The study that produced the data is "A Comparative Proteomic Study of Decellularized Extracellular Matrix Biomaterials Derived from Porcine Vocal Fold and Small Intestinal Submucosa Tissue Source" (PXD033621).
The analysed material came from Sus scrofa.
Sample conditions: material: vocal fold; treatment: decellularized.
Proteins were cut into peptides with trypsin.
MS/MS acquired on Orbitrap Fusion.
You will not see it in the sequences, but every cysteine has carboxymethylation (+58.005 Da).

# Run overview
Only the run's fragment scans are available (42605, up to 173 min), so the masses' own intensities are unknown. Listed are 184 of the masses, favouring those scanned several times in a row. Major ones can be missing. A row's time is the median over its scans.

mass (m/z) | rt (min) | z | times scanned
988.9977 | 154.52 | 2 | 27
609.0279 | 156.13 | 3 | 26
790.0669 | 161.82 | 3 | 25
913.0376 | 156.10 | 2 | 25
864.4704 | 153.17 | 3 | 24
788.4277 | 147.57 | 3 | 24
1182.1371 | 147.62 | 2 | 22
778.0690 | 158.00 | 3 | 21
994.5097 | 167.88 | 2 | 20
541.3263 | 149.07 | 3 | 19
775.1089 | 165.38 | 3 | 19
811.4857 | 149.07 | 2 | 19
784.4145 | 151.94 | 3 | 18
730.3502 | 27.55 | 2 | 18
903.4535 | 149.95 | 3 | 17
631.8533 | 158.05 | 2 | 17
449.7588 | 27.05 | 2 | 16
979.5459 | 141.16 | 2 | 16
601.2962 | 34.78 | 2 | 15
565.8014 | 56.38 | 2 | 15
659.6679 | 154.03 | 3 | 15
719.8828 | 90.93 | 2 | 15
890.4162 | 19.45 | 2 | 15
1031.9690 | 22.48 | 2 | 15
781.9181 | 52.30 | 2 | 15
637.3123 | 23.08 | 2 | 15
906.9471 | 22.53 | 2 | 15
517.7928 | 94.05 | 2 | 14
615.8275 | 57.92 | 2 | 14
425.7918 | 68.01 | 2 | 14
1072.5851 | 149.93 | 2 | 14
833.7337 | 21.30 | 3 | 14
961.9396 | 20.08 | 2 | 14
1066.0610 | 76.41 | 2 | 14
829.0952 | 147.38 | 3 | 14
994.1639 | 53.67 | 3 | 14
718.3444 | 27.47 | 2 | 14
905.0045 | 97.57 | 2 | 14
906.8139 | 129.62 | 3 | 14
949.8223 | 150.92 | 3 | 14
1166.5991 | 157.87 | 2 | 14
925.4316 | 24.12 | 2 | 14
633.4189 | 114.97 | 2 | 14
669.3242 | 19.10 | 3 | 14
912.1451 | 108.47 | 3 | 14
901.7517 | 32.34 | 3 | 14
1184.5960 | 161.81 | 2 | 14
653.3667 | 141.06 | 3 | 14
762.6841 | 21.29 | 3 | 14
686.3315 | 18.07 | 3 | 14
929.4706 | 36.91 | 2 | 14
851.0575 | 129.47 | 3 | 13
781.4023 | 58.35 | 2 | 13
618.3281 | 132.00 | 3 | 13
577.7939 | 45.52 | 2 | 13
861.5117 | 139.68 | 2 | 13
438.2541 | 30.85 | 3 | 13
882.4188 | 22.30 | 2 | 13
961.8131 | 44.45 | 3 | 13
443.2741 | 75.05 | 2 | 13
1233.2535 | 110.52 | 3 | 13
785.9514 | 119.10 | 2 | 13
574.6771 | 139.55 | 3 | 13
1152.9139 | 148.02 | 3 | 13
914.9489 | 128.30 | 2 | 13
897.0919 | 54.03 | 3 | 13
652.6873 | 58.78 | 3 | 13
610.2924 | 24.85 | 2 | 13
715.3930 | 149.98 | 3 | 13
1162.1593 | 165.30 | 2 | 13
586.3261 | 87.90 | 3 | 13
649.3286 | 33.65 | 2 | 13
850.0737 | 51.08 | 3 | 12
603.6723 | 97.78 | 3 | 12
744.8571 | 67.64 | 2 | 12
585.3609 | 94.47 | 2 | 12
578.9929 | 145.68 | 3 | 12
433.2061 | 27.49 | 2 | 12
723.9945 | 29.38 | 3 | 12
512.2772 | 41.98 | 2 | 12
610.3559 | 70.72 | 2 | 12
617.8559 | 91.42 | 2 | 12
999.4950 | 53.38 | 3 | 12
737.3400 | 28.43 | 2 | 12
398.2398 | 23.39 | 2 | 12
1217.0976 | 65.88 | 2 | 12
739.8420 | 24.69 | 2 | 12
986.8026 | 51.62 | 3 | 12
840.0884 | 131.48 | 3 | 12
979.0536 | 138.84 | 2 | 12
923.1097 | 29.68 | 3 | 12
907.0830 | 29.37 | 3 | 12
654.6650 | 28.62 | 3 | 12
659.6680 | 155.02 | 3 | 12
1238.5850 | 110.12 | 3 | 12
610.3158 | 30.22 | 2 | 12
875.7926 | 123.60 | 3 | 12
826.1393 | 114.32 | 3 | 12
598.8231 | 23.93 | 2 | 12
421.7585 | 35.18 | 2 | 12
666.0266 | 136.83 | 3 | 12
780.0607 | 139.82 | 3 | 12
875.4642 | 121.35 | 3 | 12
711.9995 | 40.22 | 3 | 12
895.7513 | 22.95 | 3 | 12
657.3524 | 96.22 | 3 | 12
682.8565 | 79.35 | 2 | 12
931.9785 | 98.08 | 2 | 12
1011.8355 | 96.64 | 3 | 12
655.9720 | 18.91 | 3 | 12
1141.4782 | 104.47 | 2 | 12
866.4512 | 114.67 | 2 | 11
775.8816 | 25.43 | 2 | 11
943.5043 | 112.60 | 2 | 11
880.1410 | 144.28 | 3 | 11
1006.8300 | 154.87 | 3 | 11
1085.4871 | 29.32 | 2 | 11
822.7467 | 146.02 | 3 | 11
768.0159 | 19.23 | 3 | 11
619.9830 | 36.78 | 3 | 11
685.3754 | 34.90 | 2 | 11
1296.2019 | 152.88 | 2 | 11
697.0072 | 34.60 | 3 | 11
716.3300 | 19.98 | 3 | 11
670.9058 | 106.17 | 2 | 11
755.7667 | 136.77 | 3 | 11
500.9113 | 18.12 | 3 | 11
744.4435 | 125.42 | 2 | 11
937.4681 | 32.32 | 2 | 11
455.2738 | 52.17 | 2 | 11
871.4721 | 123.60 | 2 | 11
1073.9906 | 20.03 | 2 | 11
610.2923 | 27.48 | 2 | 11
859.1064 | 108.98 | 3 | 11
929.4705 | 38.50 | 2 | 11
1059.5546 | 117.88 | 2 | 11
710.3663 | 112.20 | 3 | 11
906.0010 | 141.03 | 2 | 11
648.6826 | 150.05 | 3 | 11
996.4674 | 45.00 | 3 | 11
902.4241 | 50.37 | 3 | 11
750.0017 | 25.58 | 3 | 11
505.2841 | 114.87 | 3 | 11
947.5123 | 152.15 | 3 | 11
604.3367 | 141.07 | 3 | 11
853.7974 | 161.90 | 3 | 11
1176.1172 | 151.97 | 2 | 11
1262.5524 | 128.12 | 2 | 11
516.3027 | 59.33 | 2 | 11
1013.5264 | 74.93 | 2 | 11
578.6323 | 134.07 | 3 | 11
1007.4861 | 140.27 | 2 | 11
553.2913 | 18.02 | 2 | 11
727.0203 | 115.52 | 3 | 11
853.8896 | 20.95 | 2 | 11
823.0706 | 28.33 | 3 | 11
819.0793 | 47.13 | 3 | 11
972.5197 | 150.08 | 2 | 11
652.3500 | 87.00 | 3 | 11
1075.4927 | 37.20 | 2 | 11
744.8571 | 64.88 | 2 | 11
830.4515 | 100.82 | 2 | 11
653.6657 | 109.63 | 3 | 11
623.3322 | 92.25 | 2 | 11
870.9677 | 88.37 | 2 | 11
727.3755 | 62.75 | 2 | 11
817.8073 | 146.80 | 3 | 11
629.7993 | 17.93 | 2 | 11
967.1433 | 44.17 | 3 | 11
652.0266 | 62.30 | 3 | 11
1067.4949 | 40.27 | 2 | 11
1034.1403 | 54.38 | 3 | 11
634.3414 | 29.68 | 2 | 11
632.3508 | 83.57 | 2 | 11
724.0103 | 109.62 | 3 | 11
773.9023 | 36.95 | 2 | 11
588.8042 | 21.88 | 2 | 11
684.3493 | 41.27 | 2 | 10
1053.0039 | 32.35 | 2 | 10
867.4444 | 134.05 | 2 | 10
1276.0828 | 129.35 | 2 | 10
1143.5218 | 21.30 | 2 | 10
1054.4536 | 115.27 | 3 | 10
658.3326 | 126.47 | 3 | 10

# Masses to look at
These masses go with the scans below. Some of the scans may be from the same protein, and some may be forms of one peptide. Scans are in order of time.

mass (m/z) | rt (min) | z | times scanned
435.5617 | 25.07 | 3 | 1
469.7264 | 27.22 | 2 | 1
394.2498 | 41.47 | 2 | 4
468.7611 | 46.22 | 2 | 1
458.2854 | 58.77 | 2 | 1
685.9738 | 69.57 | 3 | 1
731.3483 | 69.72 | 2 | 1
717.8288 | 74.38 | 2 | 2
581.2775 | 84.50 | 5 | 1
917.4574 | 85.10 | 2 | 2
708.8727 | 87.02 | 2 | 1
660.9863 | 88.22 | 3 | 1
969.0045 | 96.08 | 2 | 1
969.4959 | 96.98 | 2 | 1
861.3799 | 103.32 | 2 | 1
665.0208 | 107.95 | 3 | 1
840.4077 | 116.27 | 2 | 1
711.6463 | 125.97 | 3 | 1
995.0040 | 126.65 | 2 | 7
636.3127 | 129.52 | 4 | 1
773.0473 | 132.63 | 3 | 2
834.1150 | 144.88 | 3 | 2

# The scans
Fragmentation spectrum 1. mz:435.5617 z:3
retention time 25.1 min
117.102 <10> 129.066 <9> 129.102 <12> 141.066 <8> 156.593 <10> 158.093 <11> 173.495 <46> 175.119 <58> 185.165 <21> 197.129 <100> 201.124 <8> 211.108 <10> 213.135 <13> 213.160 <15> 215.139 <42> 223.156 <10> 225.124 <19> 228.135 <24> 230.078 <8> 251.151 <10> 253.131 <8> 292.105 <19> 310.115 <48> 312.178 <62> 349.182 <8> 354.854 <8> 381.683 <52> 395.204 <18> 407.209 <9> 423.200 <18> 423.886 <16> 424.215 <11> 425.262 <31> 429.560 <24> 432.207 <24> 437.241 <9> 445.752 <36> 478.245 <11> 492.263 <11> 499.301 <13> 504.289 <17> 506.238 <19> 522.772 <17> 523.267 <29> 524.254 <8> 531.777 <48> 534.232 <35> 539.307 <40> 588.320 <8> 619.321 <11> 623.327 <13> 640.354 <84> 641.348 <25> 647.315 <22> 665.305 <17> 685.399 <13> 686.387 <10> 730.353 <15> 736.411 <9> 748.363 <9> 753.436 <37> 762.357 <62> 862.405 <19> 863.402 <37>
Fragment matches:
y1	175.12
y2	312.18
y2++	156.59
y3	425.26
y3++	213.14
y4	539.31
y5	640.35
y6	753.44
y7++	445.75
y9++	531.78
y9+++	354.85
y10++	588.32
y1-NH3	158.09
y5-NH3	623.33
y6-NH3	736.41
y7-NH3++	437.24
y9-H2O++	522.77
y9-NH3++	523.27
b2-H2O	225.12
b5-H2O	534.23
b6-H2O	647.32
b7-H2O	748.36
b8-H2O	862.41
a2	215.14
prec-H2O+++	429.56
HI-CO internal	223.16
NL internal	228.14
HI internal	251.15
GDH internal	310.12
LGDH internal	423.20
Best hit: ELGDHITNLHR (0.99)
From: Ferritin (A0A8D0ZSF0)

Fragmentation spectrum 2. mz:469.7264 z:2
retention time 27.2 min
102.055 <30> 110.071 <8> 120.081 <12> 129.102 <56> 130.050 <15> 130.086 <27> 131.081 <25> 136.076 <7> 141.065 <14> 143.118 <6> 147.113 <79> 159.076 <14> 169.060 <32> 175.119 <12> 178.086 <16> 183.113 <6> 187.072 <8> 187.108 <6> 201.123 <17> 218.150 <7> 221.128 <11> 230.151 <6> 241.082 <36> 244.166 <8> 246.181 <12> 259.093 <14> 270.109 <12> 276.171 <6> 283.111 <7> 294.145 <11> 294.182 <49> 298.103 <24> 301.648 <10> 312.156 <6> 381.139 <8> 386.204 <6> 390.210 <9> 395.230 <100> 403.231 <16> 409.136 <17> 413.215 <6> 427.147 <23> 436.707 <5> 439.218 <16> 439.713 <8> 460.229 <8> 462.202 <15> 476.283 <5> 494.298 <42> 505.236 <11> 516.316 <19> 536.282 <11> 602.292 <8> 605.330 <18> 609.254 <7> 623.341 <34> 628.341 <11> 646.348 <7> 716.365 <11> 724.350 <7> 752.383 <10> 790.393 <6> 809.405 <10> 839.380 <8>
Fragment matches:
y1	147.11
y2	294.18
y3	395.23
y4	494.30
y5	623.34
y6	752.38
y7	809.41
b2	187.07
y1-H2O	129.10
y1-NH3	130.09
y2-H2O	276.17
y4-H2O	476.28
y5-H2O	605.33
b2-H2O	169.06
b3-H2O	298.10
b4-H2O	427.15
a1	102.06
a2	159.08
VT-H2O internal	183.11
VT internal	201.12
EE-H2O internal	241.08
EE internal	259.09
immonium F	120.08
Best hit: EGEEVTFK (0.99)
From: Cytoplasmic dynein 1 heavy chain 1 (A0A480ITF4)

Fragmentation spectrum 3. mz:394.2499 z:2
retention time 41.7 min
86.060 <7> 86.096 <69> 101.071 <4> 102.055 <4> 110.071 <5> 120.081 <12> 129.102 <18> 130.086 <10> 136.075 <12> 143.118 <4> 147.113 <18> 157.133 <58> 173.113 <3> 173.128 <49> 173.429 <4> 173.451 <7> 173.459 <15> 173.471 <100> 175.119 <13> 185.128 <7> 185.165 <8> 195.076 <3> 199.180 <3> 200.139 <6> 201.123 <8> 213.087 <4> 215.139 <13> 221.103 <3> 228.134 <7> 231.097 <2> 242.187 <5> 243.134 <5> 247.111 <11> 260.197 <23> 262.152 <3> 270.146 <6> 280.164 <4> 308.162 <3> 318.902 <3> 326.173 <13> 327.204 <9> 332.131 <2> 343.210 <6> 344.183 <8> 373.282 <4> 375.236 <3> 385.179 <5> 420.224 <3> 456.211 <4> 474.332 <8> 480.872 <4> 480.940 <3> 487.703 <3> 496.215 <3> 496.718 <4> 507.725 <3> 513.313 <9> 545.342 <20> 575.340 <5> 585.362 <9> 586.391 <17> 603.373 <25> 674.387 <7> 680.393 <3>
Fragment matches:
y1	147.11
y2	260.20
y3	373.28
y4	474.33
y5	603.37
b2	185.13
y1-H2O	129.10
y1-NH3	130.09
y2-H2O	242.19
y5-H2O	585.36
a2	157.13
IET-H2O internal	326.17
IET internal	344.18
immonium L/I	86.10
immonium E	102.06
Best hit: AIETLIK (0.90)
From: Protein S100-A14 (S100A14, F1SFV3)

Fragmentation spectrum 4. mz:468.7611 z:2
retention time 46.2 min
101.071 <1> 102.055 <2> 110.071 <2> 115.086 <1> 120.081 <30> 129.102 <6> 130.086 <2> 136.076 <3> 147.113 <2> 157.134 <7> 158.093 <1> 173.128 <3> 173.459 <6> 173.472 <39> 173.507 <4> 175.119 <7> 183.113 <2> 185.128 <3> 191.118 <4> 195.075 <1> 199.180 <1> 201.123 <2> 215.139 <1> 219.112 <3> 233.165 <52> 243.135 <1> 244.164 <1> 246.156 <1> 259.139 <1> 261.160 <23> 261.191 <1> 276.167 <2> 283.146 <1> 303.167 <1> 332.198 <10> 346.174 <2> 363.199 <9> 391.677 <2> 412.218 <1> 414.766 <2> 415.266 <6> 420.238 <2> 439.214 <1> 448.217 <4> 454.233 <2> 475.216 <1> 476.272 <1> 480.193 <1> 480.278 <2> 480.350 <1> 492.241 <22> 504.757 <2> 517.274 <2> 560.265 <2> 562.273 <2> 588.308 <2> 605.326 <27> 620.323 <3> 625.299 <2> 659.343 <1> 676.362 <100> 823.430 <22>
Fragment matches:
y1	175.12
y2	276.17
y3	363.20
y4	492.24
y5	605.33
y5++	303.17
y6	676.36
y7	823.43
y7++	412.22
b2	261.16
b3	332.20
y1-NH3	158.09
y2-NH3	259.14
y3-NH3	346.17
y4-NH3	475.22
y6-NH3	659.34
a2	233.17
AI-CO internal	157.13
AI internal	185.13
FA-CO internal	191.12
IE-CO internal	215.14
FA internal	219.11
IE internal	243.14
immonium E	102.06
immonium F	120.08
Best hit: IFAIESTR (0.99)
From: Cytoplasmic dynein 1 heavy chain 1 (A0A480ITF4)

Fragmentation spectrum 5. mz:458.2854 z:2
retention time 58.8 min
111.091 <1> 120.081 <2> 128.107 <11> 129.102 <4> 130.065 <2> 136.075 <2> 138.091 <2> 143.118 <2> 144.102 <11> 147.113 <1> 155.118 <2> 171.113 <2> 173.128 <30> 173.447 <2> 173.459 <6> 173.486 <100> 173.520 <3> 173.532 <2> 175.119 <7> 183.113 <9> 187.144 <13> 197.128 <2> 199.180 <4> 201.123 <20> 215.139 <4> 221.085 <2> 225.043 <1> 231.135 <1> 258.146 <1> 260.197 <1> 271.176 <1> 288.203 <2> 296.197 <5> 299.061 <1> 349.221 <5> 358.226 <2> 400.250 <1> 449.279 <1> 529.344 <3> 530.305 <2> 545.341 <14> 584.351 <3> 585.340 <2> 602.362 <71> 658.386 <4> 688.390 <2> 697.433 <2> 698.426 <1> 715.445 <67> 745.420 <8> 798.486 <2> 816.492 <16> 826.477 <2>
Fragment matches:
y1	175.12
y2	288.20
y5	545.34
y6	602.36
y7	715.45
y7++	358.23
y8	816.49
b2	201.12
y2-NH3	271.18
y6-H2O	584.35
y6-NH3	585.34
y7-H2O	697.43
y7-NH3	698.43
y7-H2O++	349.22
y8-H2O	798.49
b2-H2O	183.11
b3-H2O	296.20
a2	173.13
prec-H2O++	449.28
LG-CO internal	143.12
LG internal	171.11
TL-CO internal	187.14
TL-H2O internal	197.13
TL internal	215.14
LGS internal	258.15
Best hit: VTLGSGLLR (0.99)
From: Plectin isoform X1-like (A0A480PNR4)

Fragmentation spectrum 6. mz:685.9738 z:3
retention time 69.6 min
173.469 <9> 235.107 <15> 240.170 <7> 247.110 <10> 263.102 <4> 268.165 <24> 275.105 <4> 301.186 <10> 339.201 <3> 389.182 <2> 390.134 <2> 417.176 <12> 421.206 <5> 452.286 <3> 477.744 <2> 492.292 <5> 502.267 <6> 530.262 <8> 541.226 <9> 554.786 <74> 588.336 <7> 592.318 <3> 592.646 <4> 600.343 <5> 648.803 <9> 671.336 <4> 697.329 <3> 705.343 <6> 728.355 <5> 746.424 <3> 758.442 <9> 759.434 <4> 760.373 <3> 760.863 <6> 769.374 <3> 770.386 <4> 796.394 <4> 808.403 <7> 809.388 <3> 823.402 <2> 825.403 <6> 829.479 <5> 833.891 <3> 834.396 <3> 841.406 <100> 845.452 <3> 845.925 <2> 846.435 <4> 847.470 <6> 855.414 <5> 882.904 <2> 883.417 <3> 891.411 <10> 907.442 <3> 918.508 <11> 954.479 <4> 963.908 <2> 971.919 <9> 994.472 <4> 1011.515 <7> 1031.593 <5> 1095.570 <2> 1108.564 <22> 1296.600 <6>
Fragment matches:
y4	492.29
y6	770.39
y7	907.44
y8	994.47
y11	1296.60
y11++	648.80
y12++	705.34
y13++	769.37
y14++	833.89
y15++	891.41
y16++	971.92
b2	275.11
b3	390.13
y13-H2O++	760.37
y13-NH3++	760.86
y15-NH3++	882.90
a2	247.11
y14++ iso1	834.40
Best hit: LCDEQLSSQSHYDFGLR (0.99)
From: Cytoplasmic dynein 1 heavy chain 1 (A0A480ITF4)

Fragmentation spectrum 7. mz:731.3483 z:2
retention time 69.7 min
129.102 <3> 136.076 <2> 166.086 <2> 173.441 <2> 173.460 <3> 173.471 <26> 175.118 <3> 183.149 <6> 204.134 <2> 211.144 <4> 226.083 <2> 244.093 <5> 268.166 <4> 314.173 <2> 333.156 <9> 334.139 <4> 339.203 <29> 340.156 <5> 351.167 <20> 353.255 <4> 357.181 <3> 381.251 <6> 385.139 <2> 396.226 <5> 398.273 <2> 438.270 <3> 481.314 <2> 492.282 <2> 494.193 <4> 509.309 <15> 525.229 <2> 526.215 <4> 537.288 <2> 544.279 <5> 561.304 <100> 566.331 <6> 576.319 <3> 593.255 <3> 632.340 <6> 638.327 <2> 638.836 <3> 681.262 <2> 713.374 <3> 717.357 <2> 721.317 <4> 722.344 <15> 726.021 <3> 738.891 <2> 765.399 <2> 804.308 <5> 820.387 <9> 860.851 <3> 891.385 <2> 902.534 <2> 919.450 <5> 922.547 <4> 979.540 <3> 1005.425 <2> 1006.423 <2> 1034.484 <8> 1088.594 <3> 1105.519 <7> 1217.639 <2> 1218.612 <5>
Fragment matches:
y2	204.13
y4	494.19
y5	593.26
y6	721.32
y7	820.39
y8	919.45
y9	1034.48
y10	1105.52
y11	1218.61
b2	244.09
b3	357.18
y1-H2O	129.10
b2-H2O	226.08
b3-NH3	340.16
b5-H2O	525.23
b5-NH3	526.22
prec-H2O++	722.34
DVV internal	314.17
Best hit: QDLADVVQVCEGK (0.99)
From: Cytoplasmic dynein 1 heavy chain 1 (A0A480ITF4)

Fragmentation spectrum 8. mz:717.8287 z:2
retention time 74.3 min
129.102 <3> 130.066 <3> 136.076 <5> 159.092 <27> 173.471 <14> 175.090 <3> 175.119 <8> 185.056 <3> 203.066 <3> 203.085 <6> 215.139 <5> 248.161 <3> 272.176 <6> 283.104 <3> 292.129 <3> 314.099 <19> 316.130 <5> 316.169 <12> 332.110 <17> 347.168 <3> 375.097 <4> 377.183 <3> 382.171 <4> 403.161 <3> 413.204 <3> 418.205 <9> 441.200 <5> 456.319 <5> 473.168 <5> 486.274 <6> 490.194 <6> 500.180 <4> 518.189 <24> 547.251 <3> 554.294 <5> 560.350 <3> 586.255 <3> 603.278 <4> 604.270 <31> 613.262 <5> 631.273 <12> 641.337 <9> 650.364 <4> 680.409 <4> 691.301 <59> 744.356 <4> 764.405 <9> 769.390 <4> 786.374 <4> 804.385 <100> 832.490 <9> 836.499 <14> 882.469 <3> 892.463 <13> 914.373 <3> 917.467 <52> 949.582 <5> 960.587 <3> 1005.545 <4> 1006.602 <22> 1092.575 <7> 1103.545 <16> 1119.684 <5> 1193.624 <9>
Fragment matches:
y1	175.12
y3	347.17
y4	418.21
y5	547.25
y6	604.27
y7	691.30
y8	804.39
y9	917.47
y10	1103.55
b2	203.07
b3	332.11
b4	518.19
b5	631.27
b6	744.36
y6-H2O	586.26
y8-H2O	786.37
b2-H2O	185.06
b3-H2O	314.10
b4-H2O	500.18
b5-H2O	613.26
a4	490.19
a5	603.28
EW internal	316.13
SEW internal	403.16
immonium W	159.09
Best hit: DSEWILSGEAGDR (0.99)
From: CD151 molecule (Raph blood group) (A0A8D0NRK8)

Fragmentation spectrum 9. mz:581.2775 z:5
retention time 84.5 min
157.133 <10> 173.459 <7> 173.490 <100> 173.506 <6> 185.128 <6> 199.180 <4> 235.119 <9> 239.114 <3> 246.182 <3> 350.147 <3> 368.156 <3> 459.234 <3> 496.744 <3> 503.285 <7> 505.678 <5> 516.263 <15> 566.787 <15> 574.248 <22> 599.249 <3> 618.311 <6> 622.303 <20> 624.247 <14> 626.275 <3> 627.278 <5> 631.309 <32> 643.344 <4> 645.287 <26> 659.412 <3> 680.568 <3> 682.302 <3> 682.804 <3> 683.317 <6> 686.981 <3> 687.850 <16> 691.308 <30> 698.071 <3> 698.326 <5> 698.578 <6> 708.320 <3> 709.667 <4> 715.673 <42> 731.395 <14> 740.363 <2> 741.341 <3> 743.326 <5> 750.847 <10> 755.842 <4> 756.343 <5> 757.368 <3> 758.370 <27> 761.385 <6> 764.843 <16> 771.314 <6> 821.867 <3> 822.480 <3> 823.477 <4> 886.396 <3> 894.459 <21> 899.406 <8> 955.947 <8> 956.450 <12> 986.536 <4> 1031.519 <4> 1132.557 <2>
Fragment matches:
y2	246.18
y4	503.29
y5	618.31
y6	731.40
y7	894.46
y8	1031.52
y8++	516.26
y9	1132.56
y9++	566.79
y10++	631.31
y11++	687.85
y12++	761.39
y14++	899.41
y15++	955.95
y16+++	683.32
y17+++	715.67
b2	185.13
b6	643.34
b7	758.37
b9++	496.74
b12++	691.31
b13++	764.84
b22+++	886.40
y10-H2O++	622.30
b7-H2O	740.36
b7-NH3	741.34
b12-H2O++	682.30
b13-H2O++	755.84
a2	157.13
PH internal	235.12
TH internal	239.11
DPH internal	350.15
ETH internal	368.16
PHLCD internal	624.25
PHLCDF internal	771.31
b12-H2O++ iso1	682.80
b13-H2O++ iso1	756.34
y15++ iso1	956.45
Best hit: LATDKNDPHLCDFIETHYLDEQVK (0.99)
From: Ferritin (A0A8D0ZSF0)

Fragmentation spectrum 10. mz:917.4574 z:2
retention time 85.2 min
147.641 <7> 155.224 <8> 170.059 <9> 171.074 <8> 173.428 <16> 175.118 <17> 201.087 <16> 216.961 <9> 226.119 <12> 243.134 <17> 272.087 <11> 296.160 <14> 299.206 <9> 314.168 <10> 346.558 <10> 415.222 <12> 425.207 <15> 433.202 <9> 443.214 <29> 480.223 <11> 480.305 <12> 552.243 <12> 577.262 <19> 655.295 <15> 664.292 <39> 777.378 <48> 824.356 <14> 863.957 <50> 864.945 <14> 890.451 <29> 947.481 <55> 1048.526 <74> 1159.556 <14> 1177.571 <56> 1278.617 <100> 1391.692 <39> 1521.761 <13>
Fragment matches:
y1	175.12
y3	433.20
y5	577.26
y6	664.29
y7	777.38
y8	890.45
y9	947.48
y10	1048.53
y11	1177.57
y12	1278.62
y13	1391.69
b2	201.09
b3	314.17
b4	443.21
y11-H2O	1159.56
b3-H2O	296.16
b4-H2O	425.21
a4	415.22
LE internal	243.13
Best hit: EALELTETGLLSGSEER (0.99)
From: Cytoplasmic dynein 1 heavy chain 1 (A0A480ITF4)

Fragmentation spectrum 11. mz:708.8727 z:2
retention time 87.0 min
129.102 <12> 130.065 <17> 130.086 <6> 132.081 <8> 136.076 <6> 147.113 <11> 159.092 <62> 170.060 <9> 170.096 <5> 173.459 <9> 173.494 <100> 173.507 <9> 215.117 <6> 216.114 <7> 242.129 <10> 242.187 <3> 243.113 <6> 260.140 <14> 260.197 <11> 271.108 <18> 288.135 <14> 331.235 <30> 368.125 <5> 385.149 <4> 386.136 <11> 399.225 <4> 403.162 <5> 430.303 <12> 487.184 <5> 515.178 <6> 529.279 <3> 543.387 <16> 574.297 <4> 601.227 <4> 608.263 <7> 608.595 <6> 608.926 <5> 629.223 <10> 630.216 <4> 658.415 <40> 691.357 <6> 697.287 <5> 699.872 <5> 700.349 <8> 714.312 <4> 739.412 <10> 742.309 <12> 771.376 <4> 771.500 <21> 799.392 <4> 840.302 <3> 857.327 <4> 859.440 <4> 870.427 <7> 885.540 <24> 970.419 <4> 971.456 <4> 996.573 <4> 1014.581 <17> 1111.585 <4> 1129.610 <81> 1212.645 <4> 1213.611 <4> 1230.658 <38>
Fragment matches:
y1	147.11
y2	260.20
y3	331.24
y4	430.30
y5	543.39
y6	658.42
y7	771.50
y8	885.54
y9	1014.58
y10	1129.61
y11	1230.66
b2	288.14
b3	403.16
y1-H2O	129.10
y1-NH3	130.09
y2-H2O	242.19
y9-H2O	996.57
y11-H2O	1212.65
b3-H2O	385.15
b5-NH3	629.22
b6-NH3	742.31
b7-NH3	857.33
b8-NH3	970.42
a2	260.14
prec-H2O++	699.87
DLVA internal	399.23
immonium W	159.09
Best hit: WTDENIDLVALK (0.99)
From: Cytoplasmic dynein 1 heavy chain 1 (A0A480ITF4)

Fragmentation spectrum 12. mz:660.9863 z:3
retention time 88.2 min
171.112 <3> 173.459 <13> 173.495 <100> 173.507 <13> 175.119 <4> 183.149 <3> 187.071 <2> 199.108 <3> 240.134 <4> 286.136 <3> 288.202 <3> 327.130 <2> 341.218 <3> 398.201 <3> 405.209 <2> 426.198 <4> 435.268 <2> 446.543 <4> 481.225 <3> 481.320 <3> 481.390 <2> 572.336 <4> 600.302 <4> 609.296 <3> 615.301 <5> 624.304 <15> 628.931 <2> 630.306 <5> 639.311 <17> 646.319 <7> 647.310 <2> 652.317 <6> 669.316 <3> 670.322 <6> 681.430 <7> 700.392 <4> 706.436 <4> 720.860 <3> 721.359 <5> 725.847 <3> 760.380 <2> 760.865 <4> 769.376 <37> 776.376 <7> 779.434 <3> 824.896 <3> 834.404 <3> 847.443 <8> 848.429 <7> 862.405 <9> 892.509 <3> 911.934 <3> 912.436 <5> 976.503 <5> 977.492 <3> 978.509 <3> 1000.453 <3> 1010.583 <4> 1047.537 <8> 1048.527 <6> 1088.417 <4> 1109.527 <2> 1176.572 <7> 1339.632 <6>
Fragment matches:
y1	175.12
y2	288.20
y3	435.27
y4	572.34
y5	700.39
y6	847.44
y7	976.50
y8	1047.54
y9	1176.57
y10	1339.63
y10++	670.32
y11++	720.86
y12++	769.38
y14++	862.41
y15++	911.93
y12-H2O++	760.38
y12-NH3++	760.87
y13-H2O++	824.90
b3-H2O	240.13
b5-H2O	426.20
b7-H2O	624.30
y11++ iso1	721.36
y15++ iso1	912.44
Best hit: GTVGEPTYEAEFQHFLR (0.99)
From: Cytoplasmic dynein 1 heavy chain 1 (A0A480ITF4)

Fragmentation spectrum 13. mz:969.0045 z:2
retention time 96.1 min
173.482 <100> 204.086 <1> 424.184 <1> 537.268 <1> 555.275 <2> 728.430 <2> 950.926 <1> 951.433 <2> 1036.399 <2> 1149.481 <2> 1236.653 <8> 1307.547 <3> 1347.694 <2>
Fragment matches:
y7	728.43
y11	1236.65
y12-NH3	1347.69
b6-H2O	555.28
Best hit: DAATTLQPYFTPNGLVTK (0.60)
From: Cytoplasmic dynein 1 heavy chain 1 (A0A480ITF4), if the peptide is right

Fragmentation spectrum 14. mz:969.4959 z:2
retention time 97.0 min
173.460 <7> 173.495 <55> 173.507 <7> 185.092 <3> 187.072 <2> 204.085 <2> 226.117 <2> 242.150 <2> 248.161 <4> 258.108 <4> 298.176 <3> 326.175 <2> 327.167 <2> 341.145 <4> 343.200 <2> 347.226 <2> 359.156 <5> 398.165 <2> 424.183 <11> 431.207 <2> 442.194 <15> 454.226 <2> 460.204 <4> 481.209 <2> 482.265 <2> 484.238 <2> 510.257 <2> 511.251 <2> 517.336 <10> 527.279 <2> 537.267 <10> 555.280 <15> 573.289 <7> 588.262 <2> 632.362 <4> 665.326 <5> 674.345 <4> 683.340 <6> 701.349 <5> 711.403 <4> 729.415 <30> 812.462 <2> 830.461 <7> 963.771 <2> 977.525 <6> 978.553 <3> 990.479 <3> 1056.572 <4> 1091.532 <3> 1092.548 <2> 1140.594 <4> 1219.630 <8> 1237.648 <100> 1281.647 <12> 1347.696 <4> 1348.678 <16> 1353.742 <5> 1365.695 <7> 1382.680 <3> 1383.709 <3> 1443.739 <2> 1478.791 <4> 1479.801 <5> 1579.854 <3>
Fragment matches:
y2	248.16
y3	347.23
y5	517.34
y6	632.36
y7	729.42
y8	830.46
y9	977.53
y10	1140.59
y11	1237.65
y12	1365.70
y13	1478.79
y14	1579.85
b2	187.07
b3	258.11
b4	359.16
b5	460.20
b6	573.29
b7	701.35
y7-H2O	711.40
y8-H2O	812.46
y11-H2O	1219.63
y12-H2O	1347.70
y12-NH3	1348.68
y12-H2O++	674.35
b4-H2O	341.15
b5-H2O	442.19
b6-H2O	555.28
b7-H2O	683.34
QP internal	226.12
LQ internal	242.15
TLQ internal	343.20
PN[Deamidated]GLV internal	482.27
y13 iso1	1479.80
Best hit: DAATTLQPYFTPN[Deamidated]GLVTK (0.99)
From: Cytoplasmic dynein 1 heavy chain 1 (A0A480ITF4)

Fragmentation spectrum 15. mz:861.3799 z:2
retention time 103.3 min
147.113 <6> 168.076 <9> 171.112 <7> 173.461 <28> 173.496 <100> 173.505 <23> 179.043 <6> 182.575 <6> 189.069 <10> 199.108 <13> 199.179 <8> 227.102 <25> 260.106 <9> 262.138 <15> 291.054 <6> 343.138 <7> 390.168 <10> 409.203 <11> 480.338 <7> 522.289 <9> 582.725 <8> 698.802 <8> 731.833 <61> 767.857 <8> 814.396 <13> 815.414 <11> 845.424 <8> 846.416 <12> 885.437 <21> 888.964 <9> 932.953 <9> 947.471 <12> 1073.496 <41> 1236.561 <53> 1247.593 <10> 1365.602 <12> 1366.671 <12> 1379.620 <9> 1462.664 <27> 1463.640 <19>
Fragment matches:
y1	147.11
y2	262.14
y3	409.20
y4	522.29
y6	814.40
y7	885.44
y9	1073.50
y10	1236.56
y11	1365.60
y12	1462.66
y12++	731.83
b2	189.07
b3	260.11
PE-CO internal	199.11
PE internal	227.10
PEY internal	390.17
Best hit: MGAPEYGMAEYLFDK (0.99)
From: Ferritin (A0A8D0ZSF0)

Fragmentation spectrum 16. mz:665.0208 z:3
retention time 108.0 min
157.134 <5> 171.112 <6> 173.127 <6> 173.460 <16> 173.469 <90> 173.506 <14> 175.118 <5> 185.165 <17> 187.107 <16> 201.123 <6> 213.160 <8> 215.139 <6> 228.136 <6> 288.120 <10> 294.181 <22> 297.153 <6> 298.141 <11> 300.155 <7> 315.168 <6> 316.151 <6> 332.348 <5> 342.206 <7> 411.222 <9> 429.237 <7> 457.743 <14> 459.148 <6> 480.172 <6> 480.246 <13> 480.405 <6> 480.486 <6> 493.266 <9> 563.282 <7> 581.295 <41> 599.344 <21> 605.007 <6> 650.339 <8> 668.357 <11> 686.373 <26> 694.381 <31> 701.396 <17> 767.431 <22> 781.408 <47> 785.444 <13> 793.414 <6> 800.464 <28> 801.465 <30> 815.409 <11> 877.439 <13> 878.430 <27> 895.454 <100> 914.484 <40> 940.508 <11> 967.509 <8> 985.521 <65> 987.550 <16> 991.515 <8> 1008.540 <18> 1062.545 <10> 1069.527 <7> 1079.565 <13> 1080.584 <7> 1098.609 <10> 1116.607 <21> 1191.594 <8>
Fragment matches: no ion series assigned
Best hit: not identified

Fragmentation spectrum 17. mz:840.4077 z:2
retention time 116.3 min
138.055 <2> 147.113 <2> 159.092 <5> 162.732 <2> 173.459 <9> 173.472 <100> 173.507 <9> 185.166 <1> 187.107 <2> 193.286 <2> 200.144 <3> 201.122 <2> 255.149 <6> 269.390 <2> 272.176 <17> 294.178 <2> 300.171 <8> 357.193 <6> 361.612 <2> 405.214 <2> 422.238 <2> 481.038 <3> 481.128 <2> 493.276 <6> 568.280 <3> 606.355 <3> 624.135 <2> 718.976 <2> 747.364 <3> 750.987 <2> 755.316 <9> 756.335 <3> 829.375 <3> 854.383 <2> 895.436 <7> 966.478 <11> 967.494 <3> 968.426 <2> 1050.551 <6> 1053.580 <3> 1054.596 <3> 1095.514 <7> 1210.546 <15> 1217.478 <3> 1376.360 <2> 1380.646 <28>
Fragment matches:
y1	147.11
y2	294.18
y3	422.24
y4	493.28
y5	606.36
y7	895.44
y8	966.48
y9	1095.51
y10	1210.55
y12	1380.65
y13++	747.36
b2	300.17
b3	357.19
y3-NH3	405.21
a2	272.18
immonium W	159.09
Best hit: WLGLDEACQLAQFK (0.99)
From: Bis(5'-nucleosyl)-tetraphosphatase [asymmetrical] (NUDT2, P50584)

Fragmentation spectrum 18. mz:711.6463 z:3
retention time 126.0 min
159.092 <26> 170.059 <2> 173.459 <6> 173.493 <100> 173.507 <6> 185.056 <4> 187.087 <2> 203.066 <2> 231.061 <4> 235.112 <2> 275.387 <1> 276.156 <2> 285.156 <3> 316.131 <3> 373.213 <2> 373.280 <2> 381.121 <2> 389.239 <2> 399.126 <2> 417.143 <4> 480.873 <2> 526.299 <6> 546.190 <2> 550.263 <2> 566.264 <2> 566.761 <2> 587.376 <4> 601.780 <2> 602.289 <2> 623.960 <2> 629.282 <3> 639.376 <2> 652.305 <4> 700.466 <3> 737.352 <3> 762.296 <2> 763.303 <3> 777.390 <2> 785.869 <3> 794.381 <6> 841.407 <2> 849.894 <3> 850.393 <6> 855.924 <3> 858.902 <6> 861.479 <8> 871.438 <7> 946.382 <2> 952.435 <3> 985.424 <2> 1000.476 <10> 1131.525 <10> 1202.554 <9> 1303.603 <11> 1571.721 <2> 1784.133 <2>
Fragment matches:
y2	276.16
y3	389.24
y4	526.30
y5	639.38
y7	871.44
y8	1000.48
y9	1131.53
y9++	566.26
y10	1202.55
y10++	601.78
y11	1303.60
y11++	652.31
y13++	737.35
y14++	794.38
y15++	858.90
b2	231.06
b3	417.14
b4	546.19
y14-NH3++	785.87
y15-H2O++	849.89
y15-NH3++	850.39
b3-H2O	399.13
a2	203.07
NGL internal	285.16
WE internal	316.13
immonium W	159.09
y9++ iso1	566.76
Best hit: DDWENGLTAMECALHLEK (0.99)
From: Ferritin (A0A8D0ZSF0)

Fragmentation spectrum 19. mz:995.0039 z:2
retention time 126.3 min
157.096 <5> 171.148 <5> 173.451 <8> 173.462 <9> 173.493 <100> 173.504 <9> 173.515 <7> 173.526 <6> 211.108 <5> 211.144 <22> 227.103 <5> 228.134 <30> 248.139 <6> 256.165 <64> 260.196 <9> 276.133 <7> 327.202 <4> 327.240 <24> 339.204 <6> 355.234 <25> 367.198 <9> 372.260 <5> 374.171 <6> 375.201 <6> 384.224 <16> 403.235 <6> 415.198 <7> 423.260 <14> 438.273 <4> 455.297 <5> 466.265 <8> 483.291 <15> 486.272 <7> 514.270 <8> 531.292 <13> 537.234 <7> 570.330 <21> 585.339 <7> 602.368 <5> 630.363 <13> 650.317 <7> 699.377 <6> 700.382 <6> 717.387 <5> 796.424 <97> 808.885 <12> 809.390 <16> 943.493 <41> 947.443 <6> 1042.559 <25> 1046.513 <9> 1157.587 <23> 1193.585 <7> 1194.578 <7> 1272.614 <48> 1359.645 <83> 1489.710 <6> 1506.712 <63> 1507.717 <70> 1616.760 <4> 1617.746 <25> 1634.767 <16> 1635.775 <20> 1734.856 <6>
Fragment matches: no ion series assigned
Best hit: unidentified

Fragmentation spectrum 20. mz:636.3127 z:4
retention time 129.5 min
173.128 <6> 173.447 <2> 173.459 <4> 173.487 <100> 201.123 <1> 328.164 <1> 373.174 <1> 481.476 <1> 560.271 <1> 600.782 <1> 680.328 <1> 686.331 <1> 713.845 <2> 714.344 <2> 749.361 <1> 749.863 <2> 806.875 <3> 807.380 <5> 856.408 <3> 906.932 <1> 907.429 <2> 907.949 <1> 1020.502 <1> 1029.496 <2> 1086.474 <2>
Fragment matches:
y8	1086.47
y12++	713.85
y13++	749.36
y14++	806.88
y15++	856.41
y16++	906.93
y18+++	686.33
b2	201.12
b4	373.17
a2	173.13
y12++ iso1	714.34
y13++ iso1	749.86
y14++ iso1	807.38
y16++ iso1	907.43
Best hit: SLDGIPFTVDAGGLIHCIEDFHK (0.90)
From: Zyxin (LPP, I3LUY1)

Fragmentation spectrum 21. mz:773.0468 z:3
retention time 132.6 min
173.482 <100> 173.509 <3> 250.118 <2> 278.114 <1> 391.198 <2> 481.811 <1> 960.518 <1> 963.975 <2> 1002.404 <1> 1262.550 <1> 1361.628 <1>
Fragment matches:
y8	1002.40
y10	1262.55
y11	1361.63
y17++	963.98
b2	278.11
b3	391.20
a2	250.12
Best hit: NYLPAINGIVFLVDCADHER (0.90)
From: Small COPII coat GTPase SAR1B (SAR1B, Q5PYH3)

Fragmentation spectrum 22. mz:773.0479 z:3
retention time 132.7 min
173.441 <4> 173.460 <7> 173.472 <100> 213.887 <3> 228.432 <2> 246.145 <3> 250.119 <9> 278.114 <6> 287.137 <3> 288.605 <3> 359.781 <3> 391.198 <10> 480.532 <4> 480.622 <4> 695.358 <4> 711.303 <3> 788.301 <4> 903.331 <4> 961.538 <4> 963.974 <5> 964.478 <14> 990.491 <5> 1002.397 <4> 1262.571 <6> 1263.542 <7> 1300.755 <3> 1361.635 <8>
Same precursor as scan 21 and at about the same time. Shared peaks include that scan's b2, b3, y8 and y17++.
Fragment matches:
y6	788.30
y7	903.33
y8	1002.40
y17++	963.97
b2	278.11
b3	391.20
y2-NH3	287.14
a2	250.12
Best hit: NYLPAINGIVFLVDCADHER (0.90)
From: Small COPII coat GTPase SAR1B (SAR1B, Q5PYH3)

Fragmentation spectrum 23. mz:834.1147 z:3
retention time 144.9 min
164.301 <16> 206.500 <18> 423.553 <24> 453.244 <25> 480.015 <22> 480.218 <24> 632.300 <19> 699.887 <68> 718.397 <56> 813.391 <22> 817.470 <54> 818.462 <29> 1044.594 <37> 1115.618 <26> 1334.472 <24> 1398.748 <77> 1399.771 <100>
Fragment matches:
y6	718.40
y7	817.47
y9	1044.59
y10	1115.62
y12	1398.75
y12++	699.89
b5-H2O	453.24
Best hit: AVNSVASTTGTLPWANLVSILEEK (0.60)
From: Formin homology 2 domain containing 1 (FHOD1, A0A8W4F971), if the peptide is right

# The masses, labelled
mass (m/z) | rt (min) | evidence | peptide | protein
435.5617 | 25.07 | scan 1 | ELGDHITNLHR | Ferritin (A0A8D0ZSF0)
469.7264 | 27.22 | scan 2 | EGEEVTFK | Cytoplasmic dynein 1 heavy chain 1 (A0A480ITF4)
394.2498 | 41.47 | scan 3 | AIETLIK | S100A14
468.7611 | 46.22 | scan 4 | IFAIESTR | Cytoplasmic dynein 1 heavy chain 1 (A0A480ITF4)
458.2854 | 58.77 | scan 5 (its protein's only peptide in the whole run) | VTLGSGLLR | Plectin isoform X1-like (A0A480PNR4) (rests on one peptide)
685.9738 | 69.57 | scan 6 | LCDEQLSSQSHYDFGLR | Cytoplasmic dynein 1 heavy chain 1 (A0A480ITF4)
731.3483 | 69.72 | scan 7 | QDLADVVQVCEGK | Cytoplasmic dynein 1 heavy chain 1 (A0A480ITF4)
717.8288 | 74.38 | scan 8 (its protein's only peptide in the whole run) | DSEWILSGEAGDR | CD151 molecule (Raph blood group) (A0A8D0NRK8) (rests on one peptide)
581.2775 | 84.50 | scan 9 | LATDKNDPHLCDFIETHYLDEQVK | Ferritin (A0A8D0ZSF0)
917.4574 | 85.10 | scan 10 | EALELTETGLLSGSEER | Cytoplasmic dynein 1 heavy chain 1 (A0A480ITF4)
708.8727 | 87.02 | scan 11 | WTDENIDLVALK | Cytoplasmic dynein 1 heavy chain 1 (A0A480ITF4)
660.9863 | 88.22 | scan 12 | GTVGEPTYEAEFQHFLR | Cytoplasmic dynein 1 heavy chain 1 (A0A480ITF4)
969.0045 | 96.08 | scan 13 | DAATTLQPYFTPNGLVTK (uncertain) | Cytoplasmic dynein 1 heavy chain 1 (A0A480ITF4), if the peptide is right
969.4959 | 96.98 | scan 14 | DAATTLQPYFTPN[Deamidated]GLVTK | Cytoplasmic dynein 1 heavy chain 1 (A0A480ITF4)
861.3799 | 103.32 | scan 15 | MGAPEYGMAEYLFDK | Ferritin (A0A8D0ZSF0)
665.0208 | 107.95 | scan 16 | unlabelled | -
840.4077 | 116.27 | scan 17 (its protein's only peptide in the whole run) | WLGLDEACQLAQFK | NUDT2 (rests on one peptide)
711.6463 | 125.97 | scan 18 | DDWENGLTAMECALHLEK | Ferritin (A0A8D0ZSF0)
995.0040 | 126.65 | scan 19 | unlabelled | -
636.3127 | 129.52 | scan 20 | SLDGIPFTVDAGGLIHCIEDFHK | LPP
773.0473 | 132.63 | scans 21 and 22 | NYLPAINGIVFLVDCADHER | SAR1B
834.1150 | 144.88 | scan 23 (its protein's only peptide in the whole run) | AVNSVASTTGTLPWANLVSILEEK (uncertain) | FHOD1, if the peptide is right (rests on one peptide)

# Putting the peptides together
- Scans 1, 9, 15 and 18: 4 peptides of Ferritin (A0A8D0ZSF0). These scans cover residues 72-89, 101-124 and 128-153 of its 161 residues.
- Scans 2, 4, 6, 7, 10, 11, 12 and 14: 8 peptides of Cytoplasmic dynein 1 heavy chain 1 (A0A480ITF4). These scans cover residues 737-744, 1322-1338, 1700-1707, 2095-2111, 2438-2455, 2865-2876, 3914-3930 and 4449-4461 of its 4666 residues. Scan 13 may belong here too.